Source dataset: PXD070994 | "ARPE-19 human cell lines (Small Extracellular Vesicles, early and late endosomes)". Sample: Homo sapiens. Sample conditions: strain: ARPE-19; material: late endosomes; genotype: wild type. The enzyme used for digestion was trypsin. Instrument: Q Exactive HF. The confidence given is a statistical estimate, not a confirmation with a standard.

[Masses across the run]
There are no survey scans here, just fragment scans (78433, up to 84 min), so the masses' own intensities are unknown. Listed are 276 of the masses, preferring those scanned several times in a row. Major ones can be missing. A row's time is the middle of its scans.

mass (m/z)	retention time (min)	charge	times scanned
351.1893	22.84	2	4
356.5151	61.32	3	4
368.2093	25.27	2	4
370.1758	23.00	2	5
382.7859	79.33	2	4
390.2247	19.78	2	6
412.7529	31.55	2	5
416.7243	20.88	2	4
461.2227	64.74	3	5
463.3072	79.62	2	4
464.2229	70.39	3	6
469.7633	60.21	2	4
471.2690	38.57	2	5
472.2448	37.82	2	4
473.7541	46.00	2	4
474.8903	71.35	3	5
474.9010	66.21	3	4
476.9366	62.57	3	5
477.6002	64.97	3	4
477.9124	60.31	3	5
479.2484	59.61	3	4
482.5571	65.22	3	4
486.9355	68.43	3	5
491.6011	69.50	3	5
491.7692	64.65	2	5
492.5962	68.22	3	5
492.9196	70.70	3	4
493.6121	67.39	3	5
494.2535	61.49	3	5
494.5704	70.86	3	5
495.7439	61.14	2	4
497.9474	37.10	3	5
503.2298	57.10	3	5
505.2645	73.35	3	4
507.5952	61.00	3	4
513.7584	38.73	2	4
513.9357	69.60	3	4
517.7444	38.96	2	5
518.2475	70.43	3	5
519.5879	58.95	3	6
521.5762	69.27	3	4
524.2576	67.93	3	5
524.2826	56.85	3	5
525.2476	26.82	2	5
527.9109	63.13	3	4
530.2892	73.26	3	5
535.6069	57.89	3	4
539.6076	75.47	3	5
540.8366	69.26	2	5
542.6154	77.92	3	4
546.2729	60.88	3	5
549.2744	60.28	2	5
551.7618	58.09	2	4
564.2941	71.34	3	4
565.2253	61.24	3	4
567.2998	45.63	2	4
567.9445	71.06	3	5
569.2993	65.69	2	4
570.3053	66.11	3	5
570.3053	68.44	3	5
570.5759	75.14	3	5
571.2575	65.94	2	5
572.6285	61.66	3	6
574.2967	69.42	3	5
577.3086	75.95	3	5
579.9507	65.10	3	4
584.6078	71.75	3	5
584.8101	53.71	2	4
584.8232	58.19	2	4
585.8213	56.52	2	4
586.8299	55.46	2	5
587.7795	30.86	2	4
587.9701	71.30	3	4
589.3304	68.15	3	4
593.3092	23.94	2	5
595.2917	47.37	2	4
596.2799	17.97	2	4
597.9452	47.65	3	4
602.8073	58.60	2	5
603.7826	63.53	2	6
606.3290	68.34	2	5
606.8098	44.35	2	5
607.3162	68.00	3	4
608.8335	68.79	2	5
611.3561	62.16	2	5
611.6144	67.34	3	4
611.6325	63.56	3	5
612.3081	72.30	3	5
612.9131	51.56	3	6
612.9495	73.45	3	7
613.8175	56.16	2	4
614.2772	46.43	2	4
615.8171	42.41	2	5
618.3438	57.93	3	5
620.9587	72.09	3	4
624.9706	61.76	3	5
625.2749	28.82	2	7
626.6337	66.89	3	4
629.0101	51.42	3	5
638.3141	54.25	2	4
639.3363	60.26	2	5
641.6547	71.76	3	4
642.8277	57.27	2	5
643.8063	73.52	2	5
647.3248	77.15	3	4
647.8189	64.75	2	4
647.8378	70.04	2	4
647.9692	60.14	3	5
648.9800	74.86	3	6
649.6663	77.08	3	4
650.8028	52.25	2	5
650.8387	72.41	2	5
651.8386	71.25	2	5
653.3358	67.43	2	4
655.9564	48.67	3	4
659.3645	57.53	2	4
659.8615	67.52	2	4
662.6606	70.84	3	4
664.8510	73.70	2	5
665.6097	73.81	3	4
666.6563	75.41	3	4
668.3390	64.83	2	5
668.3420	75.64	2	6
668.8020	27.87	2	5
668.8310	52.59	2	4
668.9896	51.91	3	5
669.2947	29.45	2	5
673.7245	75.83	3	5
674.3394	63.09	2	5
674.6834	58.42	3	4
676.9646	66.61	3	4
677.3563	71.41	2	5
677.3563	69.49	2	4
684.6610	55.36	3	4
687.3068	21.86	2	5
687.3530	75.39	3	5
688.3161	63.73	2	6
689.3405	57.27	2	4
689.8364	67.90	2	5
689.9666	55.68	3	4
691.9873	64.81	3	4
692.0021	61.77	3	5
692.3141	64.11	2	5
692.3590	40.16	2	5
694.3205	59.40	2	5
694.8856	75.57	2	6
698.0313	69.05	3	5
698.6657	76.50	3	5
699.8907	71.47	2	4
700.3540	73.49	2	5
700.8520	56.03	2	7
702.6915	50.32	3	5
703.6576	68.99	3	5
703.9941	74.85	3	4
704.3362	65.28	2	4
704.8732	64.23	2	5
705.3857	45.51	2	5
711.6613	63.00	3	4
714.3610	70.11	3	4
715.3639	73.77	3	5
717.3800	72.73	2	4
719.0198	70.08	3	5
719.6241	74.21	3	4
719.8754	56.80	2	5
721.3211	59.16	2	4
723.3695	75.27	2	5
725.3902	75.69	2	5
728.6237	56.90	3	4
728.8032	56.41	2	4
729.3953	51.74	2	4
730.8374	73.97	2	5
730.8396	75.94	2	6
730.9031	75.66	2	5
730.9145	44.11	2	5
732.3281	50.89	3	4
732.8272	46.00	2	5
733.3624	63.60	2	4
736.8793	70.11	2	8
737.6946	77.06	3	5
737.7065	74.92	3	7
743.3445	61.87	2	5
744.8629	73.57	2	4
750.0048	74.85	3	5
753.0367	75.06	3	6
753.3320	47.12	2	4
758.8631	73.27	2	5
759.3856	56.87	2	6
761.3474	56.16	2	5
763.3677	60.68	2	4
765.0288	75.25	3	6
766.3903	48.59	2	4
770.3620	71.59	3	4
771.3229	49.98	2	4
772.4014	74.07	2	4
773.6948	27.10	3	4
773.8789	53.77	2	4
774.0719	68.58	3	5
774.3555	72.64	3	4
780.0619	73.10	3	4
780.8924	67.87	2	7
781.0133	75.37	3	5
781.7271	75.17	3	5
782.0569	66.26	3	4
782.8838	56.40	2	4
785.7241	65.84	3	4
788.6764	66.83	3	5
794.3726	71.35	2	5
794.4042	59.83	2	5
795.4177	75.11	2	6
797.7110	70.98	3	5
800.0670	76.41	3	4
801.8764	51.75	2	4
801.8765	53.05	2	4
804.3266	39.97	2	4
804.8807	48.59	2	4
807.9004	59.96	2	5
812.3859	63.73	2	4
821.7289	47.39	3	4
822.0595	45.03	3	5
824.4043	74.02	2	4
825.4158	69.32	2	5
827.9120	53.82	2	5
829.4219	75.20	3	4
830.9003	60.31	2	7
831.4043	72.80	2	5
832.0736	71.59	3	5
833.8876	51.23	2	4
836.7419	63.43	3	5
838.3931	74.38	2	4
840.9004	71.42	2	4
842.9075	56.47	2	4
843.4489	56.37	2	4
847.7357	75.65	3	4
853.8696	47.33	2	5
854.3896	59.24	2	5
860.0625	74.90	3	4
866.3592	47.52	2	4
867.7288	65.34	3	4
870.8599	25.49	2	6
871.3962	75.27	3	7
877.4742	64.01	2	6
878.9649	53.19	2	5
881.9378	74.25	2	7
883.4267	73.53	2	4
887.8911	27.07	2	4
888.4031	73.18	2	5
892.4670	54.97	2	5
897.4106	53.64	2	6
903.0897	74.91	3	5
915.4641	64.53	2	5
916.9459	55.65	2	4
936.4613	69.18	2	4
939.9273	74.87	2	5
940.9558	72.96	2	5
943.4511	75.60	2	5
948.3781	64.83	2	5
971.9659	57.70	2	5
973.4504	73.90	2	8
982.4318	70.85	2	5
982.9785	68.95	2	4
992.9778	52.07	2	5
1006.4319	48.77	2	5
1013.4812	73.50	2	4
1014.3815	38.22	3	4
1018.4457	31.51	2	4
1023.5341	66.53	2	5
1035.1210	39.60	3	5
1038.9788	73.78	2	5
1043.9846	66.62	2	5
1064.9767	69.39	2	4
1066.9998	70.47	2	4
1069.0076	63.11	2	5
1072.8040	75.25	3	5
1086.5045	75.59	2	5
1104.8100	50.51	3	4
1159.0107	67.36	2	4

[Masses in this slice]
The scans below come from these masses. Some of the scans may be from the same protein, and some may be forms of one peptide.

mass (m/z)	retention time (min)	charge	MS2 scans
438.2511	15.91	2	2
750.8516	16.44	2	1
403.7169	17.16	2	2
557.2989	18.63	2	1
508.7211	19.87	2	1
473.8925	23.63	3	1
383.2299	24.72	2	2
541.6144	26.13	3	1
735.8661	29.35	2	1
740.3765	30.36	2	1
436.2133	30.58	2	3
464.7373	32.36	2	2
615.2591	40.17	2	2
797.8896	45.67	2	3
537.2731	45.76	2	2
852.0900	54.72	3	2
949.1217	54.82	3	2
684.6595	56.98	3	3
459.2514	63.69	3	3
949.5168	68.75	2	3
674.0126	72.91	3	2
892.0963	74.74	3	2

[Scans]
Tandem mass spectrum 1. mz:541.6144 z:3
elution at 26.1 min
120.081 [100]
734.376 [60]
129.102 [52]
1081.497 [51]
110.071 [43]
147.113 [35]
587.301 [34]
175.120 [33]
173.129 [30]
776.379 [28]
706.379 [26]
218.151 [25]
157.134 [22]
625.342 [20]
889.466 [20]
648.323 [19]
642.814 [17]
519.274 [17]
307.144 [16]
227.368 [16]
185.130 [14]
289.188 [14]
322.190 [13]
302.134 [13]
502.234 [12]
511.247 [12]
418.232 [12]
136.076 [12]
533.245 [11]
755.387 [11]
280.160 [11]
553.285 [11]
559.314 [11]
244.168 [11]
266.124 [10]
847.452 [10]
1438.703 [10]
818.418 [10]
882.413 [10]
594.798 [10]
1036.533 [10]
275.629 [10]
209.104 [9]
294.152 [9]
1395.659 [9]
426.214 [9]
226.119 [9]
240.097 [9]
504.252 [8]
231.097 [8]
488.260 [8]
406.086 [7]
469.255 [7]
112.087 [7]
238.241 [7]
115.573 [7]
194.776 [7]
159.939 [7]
Fragment assignments: 110.071 = H immonium | 120.081 = F immonium | 129.102 = y1-H2O | 147.113 = y1 | 157.134 = a2 | 185.130 = b2 | 209.104 = internal AH | 218.151 = y2 | 231.097 = internal ET | 266.124 = internal HQ | 289.188 = y3 | 294.152 = b5^2 | 302.134 = internal TEA | 322.190 = b3 | 418.232 = y4 | 488.260 = b8^2 | 519.274 = y5 | 559.314 = a5 | 587.301 = b5 | 594.798 = b10-NH3^2 | 642.814 = y11-NH3^2 | 648.323 = y6 | 706.379 = a6 | 734.376 = b6 | 755.387 = y13^2 | 776.379 = y7 | 847.452 = b7 | 889.466 = y8 | 1036.533 = y9 | 1438.703 = y12
Candidate peptides:
  IAHQHFIQETEAAK | 99%
From: Calsyntenin-2 (CLSTN2, Q9H4D0)

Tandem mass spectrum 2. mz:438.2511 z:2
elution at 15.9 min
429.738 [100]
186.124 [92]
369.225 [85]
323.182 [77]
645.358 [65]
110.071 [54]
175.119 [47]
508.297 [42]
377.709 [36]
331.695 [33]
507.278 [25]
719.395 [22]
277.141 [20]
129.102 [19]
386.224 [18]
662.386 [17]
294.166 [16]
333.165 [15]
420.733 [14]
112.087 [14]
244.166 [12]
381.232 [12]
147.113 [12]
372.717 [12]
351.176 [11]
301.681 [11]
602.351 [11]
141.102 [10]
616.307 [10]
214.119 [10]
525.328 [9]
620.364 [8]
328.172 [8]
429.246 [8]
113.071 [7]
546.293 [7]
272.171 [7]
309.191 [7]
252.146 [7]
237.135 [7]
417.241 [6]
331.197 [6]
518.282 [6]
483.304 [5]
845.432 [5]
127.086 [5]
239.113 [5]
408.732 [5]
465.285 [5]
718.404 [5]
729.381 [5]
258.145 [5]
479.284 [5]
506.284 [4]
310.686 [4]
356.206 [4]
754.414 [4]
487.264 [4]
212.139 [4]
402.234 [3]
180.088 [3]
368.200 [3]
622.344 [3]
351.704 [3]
Fragment assignments: 110.071 = H immonium | 112.087 = R-NH3 immonium | 175.119 = y1 | 186.124 = a2 | 214.119 = b2 | 237.135 = internal VH | 272.171 = y2 | 294.166 = internal HR | 323.182 = a3 | 331.695 = y5^2 | 333.165 = b3-H2O | 351.176 = b3 | 369.225 = y3 | 372.717 = y6-NH3^2 | 381.232 = y6^2 | 429.246 = parent-H2O^2 | 429.738 = parent-NH3^2 | 479.284 = a4 | 507.278 = b4 | 508.297 = y4-NH3 | 525.328 = y4 | 645.358 = y5-NH3 | 662.386 = y5
Candidate peptides:
  NVHRPPR | 99%
From: ADP-ribosylation factor-related protein 1 (ARFRP1, Q13795)

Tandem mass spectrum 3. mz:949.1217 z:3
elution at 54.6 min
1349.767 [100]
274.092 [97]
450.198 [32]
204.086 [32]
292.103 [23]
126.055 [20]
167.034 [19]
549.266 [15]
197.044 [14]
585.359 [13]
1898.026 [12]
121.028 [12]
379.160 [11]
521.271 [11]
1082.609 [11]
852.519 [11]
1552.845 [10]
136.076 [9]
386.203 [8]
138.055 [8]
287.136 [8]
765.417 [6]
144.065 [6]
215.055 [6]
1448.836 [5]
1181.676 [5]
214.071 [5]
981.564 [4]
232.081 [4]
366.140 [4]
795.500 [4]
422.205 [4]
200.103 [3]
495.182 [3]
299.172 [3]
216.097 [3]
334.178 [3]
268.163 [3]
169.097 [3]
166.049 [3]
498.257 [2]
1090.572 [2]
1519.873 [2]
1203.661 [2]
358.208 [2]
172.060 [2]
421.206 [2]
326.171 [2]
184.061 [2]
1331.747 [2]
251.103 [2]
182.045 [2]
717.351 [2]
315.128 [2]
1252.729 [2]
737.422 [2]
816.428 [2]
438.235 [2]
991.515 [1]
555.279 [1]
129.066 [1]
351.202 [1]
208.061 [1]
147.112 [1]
Fragment assignments: 136.076 = Y immonium | 138.055 = ox HexNAc fragment | 144.065 = ox HexNAc fragment | 147.112 = y1 | 169.097 = internal PA | 200.103 = internal QA | 204.086 = ox HexNAc | 216.097 = internal SQ | 251.103 = b2 | 268.163 = internal AVP | 274.092 = ox NeuAc-H2O | 287.136 = internal SQA | 292.103 = ox NeuAc | 299.172 = internal QAV | 326.171 = internal PEV | 366.140 = ox HexHexNAc | 379.160 = b3 | 386.203 = internal SQAV | 422.205 = a4 | 450.198 = b4 | 498.257 = internal PAVTE | 521.271 = a5 | 549.266 = b5 | 555.279 = internal PAVTEG | 585.359 = y5 | 717.351 = b7 | 795.500 = y7 | 816.428 = b8 | 852.519 = y8 | 981.564 = y9 | 1082.609 = y10 | 1181.676 = y11 | 1331.747 = y13-H2O | 1349.767 = y13 | 1448.836 = y14 | 1519.873 = y15 | 1898.026 = Y0
Candidate peptides:
  YSQAVPAVTEGPIPEVLK plus O-linked sugar of composition HexNAc1Hex1NeuAc2 (+947.323 Da), site not determined | 90%
From: Cathepsin D (CTSD, P07339)

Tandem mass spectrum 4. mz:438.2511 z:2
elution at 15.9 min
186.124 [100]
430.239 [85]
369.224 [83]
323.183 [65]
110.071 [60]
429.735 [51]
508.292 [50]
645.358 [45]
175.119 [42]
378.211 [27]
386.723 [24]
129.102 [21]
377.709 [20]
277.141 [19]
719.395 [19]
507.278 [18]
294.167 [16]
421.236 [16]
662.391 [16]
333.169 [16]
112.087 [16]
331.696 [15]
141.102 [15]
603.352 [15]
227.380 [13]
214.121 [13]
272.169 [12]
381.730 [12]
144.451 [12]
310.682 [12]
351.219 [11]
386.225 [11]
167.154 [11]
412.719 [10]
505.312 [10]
Same precursor as scan 2 and at about the same time. Recurring here: scan 2's b2, b4, y1, y2, y3, y5 and y5^2.
Fragment assignments: 110.071 = H immonium | 112.087 = R-NH3 immonium | 175.119 = y1 | 186.124 = a2 | 214.121 = b2 | 272.169 = y2 | 294.167 = internal HR | 323.183 = a3 | 331.696 = y5^2 | 333.169 = b3-H2O | 369.224 = y3 | 429.735 = parent-NH3^2 | 507.278 = b4 | 508.292 = y4-NH3 | 645.358 = y5-NH3 | 662.391 = y5
Candidate peptides:
  NVHRPPR | 95%
From: ADP-ribosylation factor-related protein 1 (ARFRP1, Q13795)

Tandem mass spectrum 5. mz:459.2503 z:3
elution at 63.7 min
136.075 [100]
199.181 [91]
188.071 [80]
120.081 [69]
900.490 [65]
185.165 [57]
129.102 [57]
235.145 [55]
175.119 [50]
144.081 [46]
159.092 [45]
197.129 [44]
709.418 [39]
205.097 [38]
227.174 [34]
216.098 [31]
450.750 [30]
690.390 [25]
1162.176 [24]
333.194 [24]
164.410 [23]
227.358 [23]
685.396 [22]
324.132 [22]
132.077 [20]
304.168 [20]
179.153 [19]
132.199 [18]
Fragment assignments: none
Candidate peptides: unidentified

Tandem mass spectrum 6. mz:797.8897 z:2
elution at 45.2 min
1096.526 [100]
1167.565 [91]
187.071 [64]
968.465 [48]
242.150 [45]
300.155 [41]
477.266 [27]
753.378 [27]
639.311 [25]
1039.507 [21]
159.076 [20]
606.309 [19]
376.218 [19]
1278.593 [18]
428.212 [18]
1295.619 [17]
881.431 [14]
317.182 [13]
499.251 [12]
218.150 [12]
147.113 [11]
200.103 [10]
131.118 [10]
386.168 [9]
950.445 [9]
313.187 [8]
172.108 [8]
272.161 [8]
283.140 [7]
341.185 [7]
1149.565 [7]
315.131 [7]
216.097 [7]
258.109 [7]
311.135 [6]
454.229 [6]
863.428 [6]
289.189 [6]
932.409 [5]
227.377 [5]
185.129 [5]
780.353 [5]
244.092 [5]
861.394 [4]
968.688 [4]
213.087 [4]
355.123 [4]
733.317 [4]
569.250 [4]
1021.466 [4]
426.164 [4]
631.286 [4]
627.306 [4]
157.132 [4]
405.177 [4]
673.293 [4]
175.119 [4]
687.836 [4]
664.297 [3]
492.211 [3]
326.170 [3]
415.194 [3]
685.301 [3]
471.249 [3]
Fragment assignments: 147.113 = y1 | 157.132 = internal AL-CO | 159.076 = a2 | 172.108 = internal QA-CO | 185.129 = internal AL | 187.071 = b2 | 200.103 = internal QA | 216.097 = internal SQ | 218.150 = y2 | 242.150 = internal LQ | 272.161 = a3 | 289.189 = y3 | 300.155 = b3 | 313.187 = internal ALQ | 376.218 = y4 | 405.177 = internal QFE | 428.212 = b4 | 477.266 = y5 | 492.211 = internal SQFE | 499.251 = b5 | 606.309 = y6 | 627.306 = b7 | 639.311 = y13-H2O^2 | 753.378 = y7 | 863.428 = y8-H2O | 881.431 = y8 | 968.465 = y9 | 1039.507 = y10 | 1096.526 = y11 | 1167.565 = y12 | 1278.593 = y13-NH3 | 1295.619 = y13
Candidate peptides:
  DALQAGASQFETSAAK | 99%
From: Vesicle-associated membrane protein 3 (VAMP3, Q15836) (or a close relative)

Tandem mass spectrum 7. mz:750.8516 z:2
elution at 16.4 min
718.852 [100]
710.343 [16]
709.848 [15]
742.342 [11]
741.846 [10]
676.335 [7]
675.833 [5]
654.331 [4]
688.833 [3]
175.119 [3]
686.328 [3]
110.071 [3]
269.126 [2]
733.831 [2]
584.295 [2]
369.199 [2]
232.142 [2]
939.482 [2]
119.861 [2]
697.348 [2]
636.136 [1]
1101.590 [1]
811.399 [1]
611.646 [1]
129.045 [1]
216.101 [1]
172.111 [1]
Fragment assignments: 110.071 = H immonium | 175.119 = y1 | 232.142 = y2 | 269.126 = b2-NH3 | 369.199 = y3 | 584.295 = y5 | 654.331 = y11-CH4SO^2 | 686.328 = y11^2 | 718.852 = parent-CH4SO^2 | 741.846 = parent-H2O^2 | 742.342 = parent-NH3^2 | 939.482 = y8
Candidate peptides:
  EREM[+15.9949]QNLSQHGR | 99%
From: Secretory carrier-associated membrane protein 1 (SCAMP1, O15126)

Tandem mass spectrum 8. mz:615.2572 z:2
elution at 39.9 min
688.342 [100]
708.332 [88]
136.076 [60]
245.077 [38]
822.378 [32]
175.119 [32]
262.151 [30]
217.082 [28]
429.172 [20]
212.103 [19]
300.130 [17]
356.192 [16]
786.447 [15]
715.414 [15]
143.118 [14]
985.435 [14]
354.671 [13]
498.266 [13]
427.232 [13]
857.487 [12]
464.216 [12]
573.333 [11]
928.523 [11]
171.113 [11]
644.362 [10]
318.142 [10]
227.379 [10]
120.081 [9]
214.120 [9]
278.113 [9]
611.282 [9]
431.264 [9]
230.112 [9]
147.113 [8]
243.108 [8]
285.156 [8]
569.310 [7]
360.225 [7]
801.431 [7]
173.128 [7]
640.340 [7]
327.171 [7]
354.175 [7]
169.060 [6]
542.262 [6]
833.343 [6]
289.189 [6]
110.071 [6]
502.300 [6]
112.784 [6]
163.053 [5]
Fragment assignments: 120.081 = F immonium | 136.076 = Y immonium | 175.119 = y1 | 212.103 = internal NP | 217.082 = a2 | 245.077 = b2 | 262.151 = y2 | 278.113 = internal YN | 354.671 = y6^2 | 464.216 = y4 | 611.282 = y5 | 708.332 = y6 | 822.378 = y7 | 985.435 = y8
Candidate peptides:
  DEYNPFSDSR | 99%
From: Secretory carrier-associated membrane protein 1 (SCAMP1, O15126)

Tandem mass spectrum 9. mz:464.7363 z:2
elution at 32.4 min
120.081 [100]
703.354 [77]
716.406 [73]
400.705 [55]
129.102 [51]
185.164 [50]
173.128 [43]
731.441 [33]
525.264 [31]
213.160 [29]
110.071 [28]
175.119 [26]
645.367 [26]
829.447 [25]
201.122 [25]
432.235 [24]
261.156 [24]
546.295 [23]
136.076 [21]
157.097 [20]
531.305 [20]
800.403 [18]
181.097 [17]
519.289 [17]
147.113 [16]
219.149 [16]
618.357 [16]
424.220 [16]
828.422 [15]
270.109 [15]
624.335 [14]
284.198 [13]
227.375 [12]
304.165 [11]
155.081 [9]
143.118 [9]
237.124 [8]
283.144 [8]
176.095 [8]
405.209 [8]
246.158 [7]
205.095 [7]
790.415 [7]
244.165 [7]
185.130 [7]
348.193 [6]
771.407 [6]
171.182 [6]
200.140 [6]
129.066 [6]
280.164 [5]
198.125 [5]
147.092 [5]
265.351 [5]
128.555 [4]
Fragment assignments: 129.066 = b2 | 175.119 = y1 | 198.125 = a3 | 246.158 = y2 | 270.109 = internal PGD | 283.144 = b4 | 400.705 = y7^2 | 432.235 = y3 | 531.305 = y4 | 703.354 = y6 | 800.403 = y7
Candidate peptides:
  GAPGDVWAR | 99%
From: Beta-1,3-galactosyltransferase 6 (B3GALT6, Q96L58)

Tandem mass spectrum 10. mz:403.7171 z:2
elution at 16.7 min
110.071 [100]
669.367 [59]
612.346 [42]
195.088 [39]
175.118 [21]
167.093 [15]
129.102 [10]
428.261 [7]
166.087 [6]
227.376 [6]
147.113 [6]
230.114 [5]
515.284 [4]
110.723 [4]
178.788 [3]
Fragment assignments: 110.071 = H immonium | 167.093 = a2 | 175.118 = y1 | 195.088 = b2 | 428.261 = y4 | 612.346 = y6 | 669.367 = y7
Candidate peptides:
  HGPSPGVR | 99%
From: Calsyntenin-2 (CLSTN2, Q9H4D0)

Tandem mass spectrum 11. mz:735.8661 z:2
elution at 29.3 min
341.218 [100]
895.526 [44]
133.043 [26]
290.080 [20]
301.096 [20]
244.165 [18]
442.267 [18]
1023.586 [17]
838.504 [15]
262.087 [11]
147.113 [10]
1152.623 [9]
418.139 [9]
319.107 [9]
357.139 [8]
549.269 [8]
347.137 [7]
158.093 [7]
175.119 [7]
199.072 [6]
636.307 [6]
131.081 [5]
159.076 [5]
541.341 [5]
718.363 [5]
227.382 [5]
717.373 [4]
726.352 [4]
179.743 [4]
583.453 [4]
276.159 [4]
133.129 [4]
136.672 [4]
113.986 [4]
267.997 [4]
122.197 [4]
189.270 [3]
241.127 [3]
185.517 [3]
Fragment assignments: 131.081 = a2 | 133.043 = C(cam) immonium | 147.113 = y1 | 159.076 = b2 | 244.165 = y2 | 262.087 = internal TC[+57.0215] | 290.080 = internal C[+57.0215]E | 301.096 = b3-H2O | 319.107 = b3 | 341.218 = y3 | 418.139 = internal C[+57.0215]EQ | 442.267 = y4 | 541.341 = y5 | 838.504 = y8 | 895.526 = y9 | 1023.586 = y10 | 1152.623 = y11
Candidate peptides:
  GTC[+57.0215]EQGPSIVTPPK | 99%
From: Insulin-like growth factor-binding protein 7 (IGFBP7, Q16270)

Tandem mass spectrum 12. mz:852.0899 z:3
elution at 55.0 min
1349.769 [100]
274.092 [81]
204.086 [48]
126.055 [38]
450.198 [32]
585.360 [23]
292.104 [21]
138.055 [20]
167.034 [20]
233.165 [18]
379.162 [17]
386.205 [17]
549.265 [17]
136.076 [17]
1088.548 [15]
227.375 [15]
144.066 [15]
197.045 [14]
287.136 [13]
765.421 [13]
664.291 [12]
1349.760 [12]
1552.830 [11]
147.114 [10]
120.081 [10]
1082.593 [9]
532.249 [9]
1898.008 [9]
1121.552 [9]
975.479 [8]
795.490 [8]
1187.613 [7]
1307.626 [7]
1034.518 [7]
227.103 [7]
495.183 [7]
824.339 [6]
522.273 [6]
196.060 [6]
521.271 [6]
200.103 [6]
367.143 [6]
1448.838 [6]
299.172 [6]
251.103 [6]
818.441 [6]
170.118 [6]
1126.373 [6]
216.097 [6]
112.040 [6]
Fragment assignments: 136.076 = Y immonium | 138.055 = ox HexNAc fragment | 144.066 = ox HexNAc fragment | 147.114 = y1 | 200.103 = internal QA | 204.086 = ox HexNAc | 216.097 = internal SQ | 227.103 = internal PE | 251.103 = b2 | 274.092 = ox NeuAc-H2O | 287.136 = internal SQA | 292.104 = ox NeuAc | 299.172 = internal QAV | 379.162 = b3 | 386.205 = internal SQAV | 450.198 = b4 | 521.271 = a5 | 549.265 = b5 | 585.360 = y5 | 795.490 = y7 | 1349.769 = y13 | 1448.838 = y14 | 1898.008 = Y0
Candidate peptides:
  YSQAVPAVTEGPIPEVLK and O-linked sugar of composition HexNAc1Hex1NeuAc1 (+656.228 Da), position not fixed by the fragments | 90%
From: Cathepsin D (CTSD, P07339)

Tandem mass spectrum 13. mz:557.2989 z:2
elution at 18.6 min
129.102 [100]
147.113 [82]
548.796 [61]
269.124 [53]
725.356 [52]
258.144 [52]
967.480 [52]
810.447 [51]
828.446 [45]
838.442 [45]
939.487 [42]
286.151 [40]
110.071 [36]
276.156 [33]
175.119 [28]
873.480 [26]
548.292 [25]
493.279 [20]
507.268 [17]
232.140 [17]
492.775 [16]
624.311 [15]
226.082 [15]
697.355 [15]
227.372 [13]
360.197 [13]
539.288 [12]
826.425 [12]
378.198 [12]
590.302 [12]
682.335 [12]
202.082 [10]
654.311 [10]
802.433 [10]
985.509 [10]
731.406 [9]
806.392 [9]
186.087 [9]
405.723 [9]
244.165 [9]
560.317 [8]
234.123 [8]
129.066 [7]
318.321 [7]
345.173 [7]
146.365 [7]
Fragment assignments: 129.102 = y1-H2O | 147.113 = y1 | 258.144 = y2-H2O | 269.124 = b2-NH3 | 276.156 = y2 | 286.151 = b2 | 405.723 = y8-H2O^2 | 492.775 = y9^2 | 493.279 = y9^2+i | 548.292 = parent-H2O^2 | 624.311 = b6 | 725.356 = b7 | 810.447 = a8 | 828.446 = y8 | 838.442 = b8 | 939.487 = a9 | 967.480 = b9
Candidate peptides:
  ERPPSGTLEK | 99%
From: Glypican-1 (GPC1, P35052)

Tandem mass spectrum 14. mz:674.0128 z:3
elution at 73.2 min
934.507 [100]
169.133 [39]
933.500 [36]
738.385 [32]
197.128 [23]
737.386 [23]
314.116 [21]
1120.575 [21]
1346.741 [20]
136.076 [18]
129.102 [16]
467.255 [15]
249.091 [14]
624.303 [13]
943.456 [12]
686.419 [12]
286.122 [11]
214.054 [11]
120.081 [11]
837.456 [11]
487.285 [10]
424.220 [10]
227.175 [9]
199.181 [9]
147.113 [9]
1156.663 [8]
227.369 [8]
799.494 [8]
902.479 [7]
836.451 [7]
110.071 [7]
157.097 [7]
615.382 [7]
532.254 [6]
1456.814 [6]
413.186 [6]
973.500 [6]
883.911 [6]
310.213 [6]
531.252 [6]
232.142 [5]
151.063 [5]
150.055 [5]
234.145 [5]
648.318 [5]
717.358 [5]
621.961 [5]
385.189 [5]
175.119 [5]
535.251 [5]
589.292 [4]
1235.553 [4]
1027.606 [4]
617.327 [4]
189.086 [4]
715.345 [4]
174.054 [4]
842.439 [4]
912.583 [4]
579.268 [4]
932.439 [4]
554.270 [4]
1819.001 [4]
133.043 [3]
Fragment assignments: 129.102 = y1-H2O | 147.113 = y1 | 234.145 = y2 | 249.091 = b2 | 487.285 = y5 | 615.382 = y6 | 686.419 = y7 | 799.494 = y8 | 912.583 = y9 | 1027.606 = y10 | 1156.663 = y11 | 1456.814 = y15
Candidate peptides:
  TM[+15.9949]SEVGGSVEDLIAKGPVSK | 90%
From: Cathepsin D (CTSD, P07339)

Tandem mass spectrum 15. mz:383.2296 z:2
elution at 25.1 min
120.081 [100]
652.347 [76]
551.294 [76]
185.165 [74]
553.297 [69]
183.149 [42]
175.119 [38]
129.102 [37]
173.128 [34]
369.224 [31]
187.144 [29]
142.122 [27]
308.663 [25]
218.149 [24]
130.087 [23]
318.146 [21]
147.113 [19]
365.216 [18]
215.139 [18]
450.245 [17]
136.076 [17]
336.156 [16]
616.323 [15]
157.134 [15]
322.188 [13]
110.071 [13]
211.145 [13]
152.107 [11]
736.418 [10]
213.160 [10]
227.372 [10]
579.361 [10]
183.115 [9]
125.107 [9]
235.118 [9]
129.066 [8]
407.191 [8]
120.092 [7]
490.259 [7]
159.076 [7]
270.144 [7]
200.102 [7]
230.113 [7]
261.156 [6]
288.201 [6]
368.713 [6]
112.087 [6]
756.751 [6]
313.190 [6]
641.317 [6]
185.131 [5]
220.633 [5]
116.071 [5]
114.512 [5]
Fragment assignments: 120.081 = F immonium | 129.102 = y1-H2O | 130.087 = y1-NH3 | 147.113 = y1 | 185.165 = a2 | 213.160 = b2 | 218.149 = y2 | 318.146 = internal STF-H2O | 336.156 = internal STF | 365.216 = y3 | 407.191 = internal STFA | 553.297 = y5
Candidate peptides:
  IVSTFAK | 90%
From: Calsyntenin-2 (CLSTN2, Q9H4D0)

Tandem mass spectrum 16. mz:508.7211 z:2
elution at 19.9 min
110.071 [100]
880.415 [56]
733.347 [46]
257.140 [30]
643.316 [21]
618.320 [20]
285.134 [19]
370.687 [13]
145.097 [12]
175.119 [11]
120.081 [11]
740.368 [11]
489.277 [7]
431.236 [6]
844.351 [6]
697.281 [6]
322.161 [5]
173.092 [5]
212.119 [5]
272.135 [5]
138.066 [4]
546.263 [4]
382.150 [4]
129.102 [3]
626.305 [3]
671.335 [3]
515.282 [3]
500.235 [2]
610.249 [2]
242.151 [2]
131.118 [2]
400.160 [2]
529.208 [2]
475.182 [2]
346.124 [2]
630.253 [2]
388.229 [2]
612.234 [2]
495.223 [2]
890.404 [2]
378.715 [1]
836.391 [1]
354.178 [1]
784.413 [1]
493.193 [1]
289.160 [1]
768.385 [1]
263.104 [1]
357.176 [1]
Fragment assignments: 120.081 = F immonium | 129.102 = y1-H2O | 145.097 = a2 | 173.092 = b2 | 495.223 = y4 | 610.249 = y5 | 697.281 = y6 | 844.351 = y7
Candidate peptides:
  TAFSDC[+57.0215]TSK | 90%
From: ADP-ribosylation factor-related protein 1 (ARFRP1, Q13795)
Probably mixed in: HFDETVNR/2 at m/z 509.24, with 175.119 = y1 | 285.134 = b2 | 289.160 = y2 | 388.229 = y3 | 400.160 = b3 | 489.277 = y4 | 618.320 = y5 | 630.253 = b5 | 733.347 = y6 | 880.415 = y7

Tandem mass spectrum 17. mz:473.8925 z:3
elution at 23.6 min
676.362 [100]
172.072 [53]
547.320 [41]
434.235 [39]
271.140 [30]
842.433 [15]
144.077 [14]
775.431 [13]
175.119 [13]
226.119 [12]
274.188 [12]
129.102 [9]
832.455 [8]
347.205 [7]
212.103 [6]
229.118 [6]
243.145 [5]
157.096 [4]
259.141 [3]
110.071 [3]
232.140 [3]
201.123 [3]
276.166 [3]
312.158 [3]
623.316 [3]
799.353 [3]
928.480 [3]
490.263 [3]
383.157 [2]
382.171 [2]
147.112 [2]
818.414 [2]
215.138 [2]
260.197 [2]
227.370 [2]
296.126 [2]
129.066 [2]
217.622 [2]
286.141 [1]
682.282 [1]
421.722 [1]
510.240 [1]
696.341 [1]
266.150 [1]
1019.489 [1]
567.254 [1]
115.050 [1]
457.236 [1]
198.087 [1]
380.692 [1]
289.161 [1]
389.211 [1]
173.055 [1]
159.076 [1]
Fragment assignments: 110.071 = H immonium | 144.077 = a2 | 172.072 = b2 | 175.119 = y1 | 274.188 = y2 | 312.158 = y5^2 | 380.692 = y6^2 | 389.211 = y3 | 510.240 = y9^2 | 623.316 = y5 | 1019.489 = y9
Candidate peptides:
  GNTQATSHSFDVR | 99%
From: Protein odr-4 homolog (ODR4, Q5SWX8)

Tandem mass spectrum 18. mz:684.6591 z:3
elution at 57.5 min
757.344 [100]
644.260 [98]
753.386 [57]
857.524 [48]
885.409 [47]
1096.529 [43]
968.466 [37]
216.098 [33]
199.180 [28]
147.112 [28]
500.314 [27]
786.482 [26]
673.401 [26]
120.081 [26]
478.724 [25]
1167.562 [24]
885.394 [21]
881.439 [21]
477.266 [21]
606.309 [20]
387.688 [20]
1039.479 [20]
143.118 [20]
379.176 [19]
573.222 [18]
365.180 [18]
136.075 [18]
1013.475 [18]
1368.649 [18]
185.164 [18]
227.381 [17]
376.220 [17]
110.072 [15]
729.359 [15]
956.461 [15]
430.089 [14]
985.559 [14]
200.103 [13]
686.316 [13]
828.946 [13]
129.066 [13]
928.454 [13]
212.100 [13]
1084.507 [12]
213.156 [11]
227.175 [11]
Compared with scan 6, this peptide measures about 457.19 Da heavier. The peaks in common include that scan's y4, y5, y6, y7, y8, y9, y11 and y12. Moved by the same mass: that scan's b2 to 644.260 (b6 here), b3 to 757.344 (b7 here), b4 to 885.409 (b8 here), b5 to 956.461 (b9 here), b7 to 1084.507 (b11 here).
Fragment assignments: 120.081 = F immonium | 129.066 = internal AG | 147.112 = y1 | 200.103 = internal QA | 216.098 = internal SQ | 376.220 = y4 | 379.176 = b7^2 | 477.266 = y5 | 478.724 = b9^2 | 573.222 = b5 | 606.309 = y6 | 644.260 = b6 | 753.386 = y7 | 757.344 = b7 | 881.439 = y8 | 885.409 = b8 | 928.454 = a9 | 956.461 = b9 | 968.466 = y9 | 1013.475 = b10 | 1084.507 = b11 | 1096.529 = y11 | 1167.562 = y12
Candidate peptides:
  DDRADALQAGASQFETSAAK | 99%
From: Vesicle-associated membrane protein 3 (VAMP3, Q15836) (or a close relative)

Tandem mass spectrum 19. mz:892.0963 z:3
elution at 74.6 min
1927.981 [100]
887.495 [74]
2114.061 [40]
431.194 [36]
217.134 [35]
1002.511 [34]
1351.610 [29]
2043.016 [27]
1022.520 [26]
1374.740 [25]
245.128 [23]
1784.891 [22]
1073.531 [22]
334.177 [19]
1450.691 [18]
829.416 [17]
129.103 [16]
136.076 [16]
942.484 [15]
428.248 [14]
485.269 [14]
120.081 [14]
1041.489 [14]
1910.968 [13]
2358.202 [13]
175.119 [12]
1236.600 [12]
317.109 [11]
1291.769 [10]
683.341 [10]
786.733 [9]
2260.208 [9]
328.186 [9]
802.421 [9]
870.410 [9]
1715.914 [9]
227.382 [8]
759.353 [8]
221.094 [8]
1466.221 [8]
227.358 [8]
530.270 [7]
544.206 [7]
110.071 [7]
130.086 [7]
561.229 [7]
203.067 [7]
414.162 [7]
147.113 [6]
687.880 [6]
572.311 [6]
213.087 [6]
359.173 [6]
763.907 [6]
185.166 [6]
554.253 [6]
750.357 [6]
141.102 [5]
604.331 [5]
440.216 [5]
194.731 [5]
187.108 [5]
Fragment assignments: 120.081 = F immonium | 175.119 = y1 | 187.108 = internal SV | 203.067 = b2 | 213.087 = internal DP | 217.134 = internal PF-CO | 245.128 = internal PF | 317.109 = b3 | 359.173 = internal NPF | 414.162 = b4 | 428.248 = internal VTQV | 431.194 = internal PFAD | 440.216 = internal PDLN | 544.206 = b5-NH3 | 554.253 = internal PDLNN | 561.229 = b5 | 604.331 = y5 | 687.880 = y12^2 | 786.733 = y21^3 | 887.495 = y8 | 1002.511 = y9 | 1236.600 = y22^2 | 1374.740 = y12 | 1715.914 = y15 | 1910.968 = y17-NH3 | 1927.981 = y17 | 2043.016 = y18 | 2114.061 = y19 | 2358.202 = y21
Candidate peptides:
  DSNPFADPDLNNPFKDPSVTQVTR | 99%
From: Secretory carrier-associated membrane protein 1 (SCAMP1, O15126)

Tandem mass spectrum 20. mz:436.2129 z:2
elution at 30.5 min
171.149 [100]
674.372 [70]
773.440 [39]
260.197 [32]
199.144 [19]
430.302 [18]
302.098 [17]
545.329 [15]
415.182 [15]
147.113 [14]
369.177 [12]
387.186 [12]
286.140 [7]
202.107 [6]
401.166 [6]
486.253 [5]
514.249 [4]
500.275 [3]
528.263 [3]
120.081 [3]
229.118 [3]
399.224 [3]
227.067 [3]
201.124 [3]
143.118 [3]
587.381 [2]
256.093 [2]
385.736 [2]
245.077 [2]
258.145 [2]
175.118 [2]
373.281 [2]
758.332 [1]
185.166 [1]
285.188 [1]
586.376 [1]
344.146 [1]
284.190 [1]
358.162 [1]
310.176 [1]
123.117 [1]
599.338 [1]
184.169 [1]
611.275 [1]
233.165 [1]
Fragment assignments: 120.081 = F immonium | 147.113 = y1 | 201.124 = a2 | 229.118 = b2 | 310.176 = y2 | 344.146 = b3 | 387.186 = a4 | 415.182 = b4
Candidate peptides:
  VEDAFYK | 60%
  IFDDAYK | 15%
From: Mitochondrial transcription rescue factor 1 (MTRES1, Q9P0P8), if the peptide is right
Probably mixed in: VVEDGILK/2 at m/z 436.76, with 199.144 = b2 | 260.197 = y2 | 373.281 = y3 | 430.302 = y4 | 545.329 = y5 | 674.372 = y6 | 773.440 = y7

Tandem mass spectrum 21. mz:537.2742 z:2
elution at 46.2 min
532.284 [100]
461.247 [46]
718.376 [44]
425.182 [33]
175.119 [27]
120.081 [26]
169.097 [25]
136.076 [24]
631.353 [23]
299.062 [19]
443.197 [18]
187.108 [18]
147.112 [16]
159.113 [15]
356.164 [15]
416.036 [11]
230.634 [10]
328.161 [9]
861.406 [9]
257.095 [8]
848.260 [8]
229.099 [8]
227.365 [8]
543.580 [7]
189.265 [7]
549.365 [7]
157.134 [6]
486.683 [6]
Fragment assignments: 159.113 = internal VS-CO | 169.097 = internal VS-H2O | 175.119 = y1 | 187.108 = internal VS | 229.099 = a2 | 257.095 = b2 | 356.164 = b3 | 425.182 = b4-H2O | 443.197 = b4 | 461.247 = y5 | 532.284 = y6 | 631.353 = y7
Candidate peptides:
  C[+39.9949]IVSVAGGATR | 75%
From: RUS family member 1 (RUSF1, Q96GQ5), if the peptide is right

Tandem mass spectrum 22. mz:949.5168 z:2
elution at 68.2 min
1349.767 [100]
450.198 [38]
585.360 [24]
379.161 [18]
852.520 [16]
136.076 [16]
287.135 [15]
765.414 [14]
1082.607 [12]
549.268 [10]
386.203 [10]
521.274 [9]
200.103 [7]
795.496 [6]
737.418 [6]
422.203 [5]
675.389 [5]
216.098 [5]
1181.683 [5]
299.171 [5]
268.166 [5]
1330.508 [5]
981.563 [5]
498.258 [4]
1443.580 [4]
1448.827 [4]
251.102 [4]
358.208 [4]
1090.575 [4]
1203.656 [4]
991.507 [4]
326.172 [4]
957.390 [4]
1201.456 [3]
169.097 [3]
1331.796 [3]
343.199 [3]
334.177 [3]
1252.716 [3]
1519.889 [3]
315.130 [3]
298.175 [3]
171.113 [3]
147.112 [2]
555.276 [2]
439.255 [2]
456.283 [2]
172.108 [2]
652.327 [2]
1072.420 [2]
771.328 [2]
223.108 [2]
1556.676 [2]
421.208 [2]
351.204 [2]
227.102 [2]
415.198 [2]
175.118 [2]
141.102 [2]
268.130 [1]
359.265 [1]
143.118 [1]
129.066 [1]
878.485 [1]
Fragment assignments: 136.076 = Y immonium | 141.102 = internal PA-CO | 143.118 = internal AV-CO | 147.112 = y1 | 169.097 = internal PA | 171.113 = internal AV | 172.108 = internal QA-CO | 200.103 = internal QA | 216.098 = internal SQ | 223.108 = a2 | 227.102 = internal PE | 251.102 = b2 | 268.166 = internal AVP | 287.135 = internal SQA | 299.171 = internal QAV | 326.172 = internal PEV | 359.265 = y3 | 379.161 = b3 | 386.203 = internal SQAV | 422.203 = a4 | 439.255 = internal IPEV | 450.198 = b4 | 498.258 = internal PAVTE | 521.274 = a5 | 549.268 = b5 | 555.276 = internal PAVTEG | 585.360 = y5 | 675.389 = y13^2 | 795.496 = y7 | 852.520 = y8 | 981.563 = y9 | 1082.607 = y10 | 1181.683 = y11 | 1252.716 = y12 | 1349.767 = y13 | 1448.827 = y14
Candidate peptides:
  YSQAVPAVTEGPIPEVLK | 99%
From: Cathepsin D (CTSD, P07339)

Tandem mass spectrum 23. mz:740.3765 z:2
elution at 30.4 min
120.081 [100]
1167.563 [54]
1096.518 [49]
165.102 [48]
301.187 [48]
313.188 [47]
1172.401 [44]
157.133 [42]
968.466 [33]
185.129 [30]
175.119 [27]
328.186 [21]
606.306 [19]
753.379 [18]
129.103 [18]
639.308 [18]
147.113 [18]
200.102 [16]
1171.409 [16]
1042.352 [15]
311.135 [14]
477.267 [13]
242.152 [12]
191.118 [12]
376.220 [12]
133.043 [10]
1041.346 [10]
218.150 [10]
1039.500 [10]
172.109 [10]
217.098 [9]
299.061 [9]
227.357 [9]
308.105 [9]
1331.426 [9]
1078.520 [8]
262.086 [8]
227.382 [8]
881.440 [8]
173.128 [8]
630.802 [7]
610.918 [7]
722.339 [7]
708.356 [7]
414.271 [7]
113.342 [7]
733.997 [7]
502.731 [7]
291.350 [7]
Against scan 6, the neutral mass is about 115.03 Da lighter. Shared peaks include scan 6's y5, y6, y7, y8, y9, y10, y11 and y12. Moved by the same mass: scan 6's b3 to 185.129 (b2 here), b4 to 313.188 (b3 here).
Fragment assignments: 120.081 = F immonium | 129.103 = y1-H2O | 147.113 = y1 | 157.133 = a2 | 172.109 = internal QA-CO | 185.129 = b2 | 200.102 = internal QA | 218.150 = y2 | 242.152 = internal LQ | 313.188 = b3 | 376.220 = y4 | 477.267 = y5 | 606.306 = y6 | 639.308 = y13-H2O^2 | 753.379 = y7 | 881.440 = y8 | 968.466 = y9 | 1039.500 = y10 | 1078.520 = y11-H2O | 1096.518 = y11 | 1167.563 = y12
Candidate peptides:
  ALQAGASQFETSAAK | 99%
From: Vesicle-associated membrane protein 3 (VAMP3, Q15836) (or a close relative)

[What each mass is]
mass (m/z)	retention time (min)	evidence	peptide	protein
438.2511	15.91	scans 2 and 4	NVHRPPR	ARFRP1
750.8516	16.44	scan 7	EREM[+15.9949]QNLSQHGR	SCAMP1
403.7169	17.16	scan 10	HGPSPGVR	CLSTN2
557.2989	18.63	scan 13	ERPPSGTLEK	GPC1
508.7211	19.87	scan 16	TAFSDC[+57.0215]TSK	ARFRP1
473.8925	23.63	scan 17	GNTQATSHSFDVR	ODR4
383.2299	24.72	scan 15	IVSTFAK	CLSTN2
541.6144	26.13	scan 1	IAHQHFIQETEAAK	CLSTN2
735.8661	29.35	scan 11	GTC[+57.0215]EQGPSIVTPPK	IGFBP7
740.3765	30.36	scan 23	ALQAGASQFETSAAK	VAMP3 (or a close relative)
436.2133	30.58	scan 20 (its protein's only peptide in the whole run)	VEDAFYK (uncertain)	MTRES1, if the peptide is right (rests on one peptide)
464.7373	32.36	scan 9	GAPGDVWAR	B3GALT6
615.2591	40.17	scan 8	DEYNPFSDSR	SCAMP1
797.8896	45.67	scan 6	DALQAGASQFETSAAK	VAMP3 (or a close relative)
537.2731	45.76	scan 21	C[+39.9949]IVSVAGGATR (uncertain)	RUSF1, if the peptide is right
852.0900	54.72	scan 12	YSQAVPAVTEGPIPEVLK and O-linked sugar of composition HexNAc1Hex1NeuAc1 (+656.228 Da), position not fixed by the fragments	CTSD
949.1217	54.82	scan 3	YSQAVPAVTEGPIPEVLK and O-linked sugar of composition HexNAc1Hex1NeuAc2 (+947.323 Da), position not fixed by the fragments	CTSD
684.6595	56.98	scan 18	DDRADALQAGASQFETSAAK	VAMP3 (or a close relative)
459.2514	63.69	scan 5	unknown	-
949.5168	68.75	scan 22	YSQAVPAVTEGPIPEVLK	CTSD
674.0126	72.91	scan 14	TM[+15.9949]SEVGGSVEDLIAKGPVSK	CTSD
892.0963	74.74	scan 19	DSNPFADPDLNNPFKDPSVTQVTR	SCAMP1

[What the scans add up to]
- Scans 1, 10 and 15: 3 peptides of Calsyntenin-2 (CLSTN2, Q9H4D0). These scans cover residues 387-394, 664-670 and 857-870 of its 955 residues.
- Scans 2, 4 and 16: 2 peptides of ADP-ribosylation factor-related protein 1 (ARFRP1, Q13795). These scans cover residues 149-157 and 190-196 of its 201 residues.
- Scans 3, 12, 14 and 22: 2 peptides of Cathepsin D (CTSD, P07339). These scans cover residues 35-72 of its 412 residues.
- Scans 6, 18 and 23: 3 peptides of Vesicle-associated membrane protein 3 (VAMP3, Q15836). These scans cover residues 47-66 of its 100 residues. Each could also come from a close relative.
- Scans 7, 8 and 19: 3 peptides of Secretory carrier-associated membrane protein 1 (SCAMP1, O15126). These scans cover residues 5-28, 35-44 and 105-116 of its 338 residues.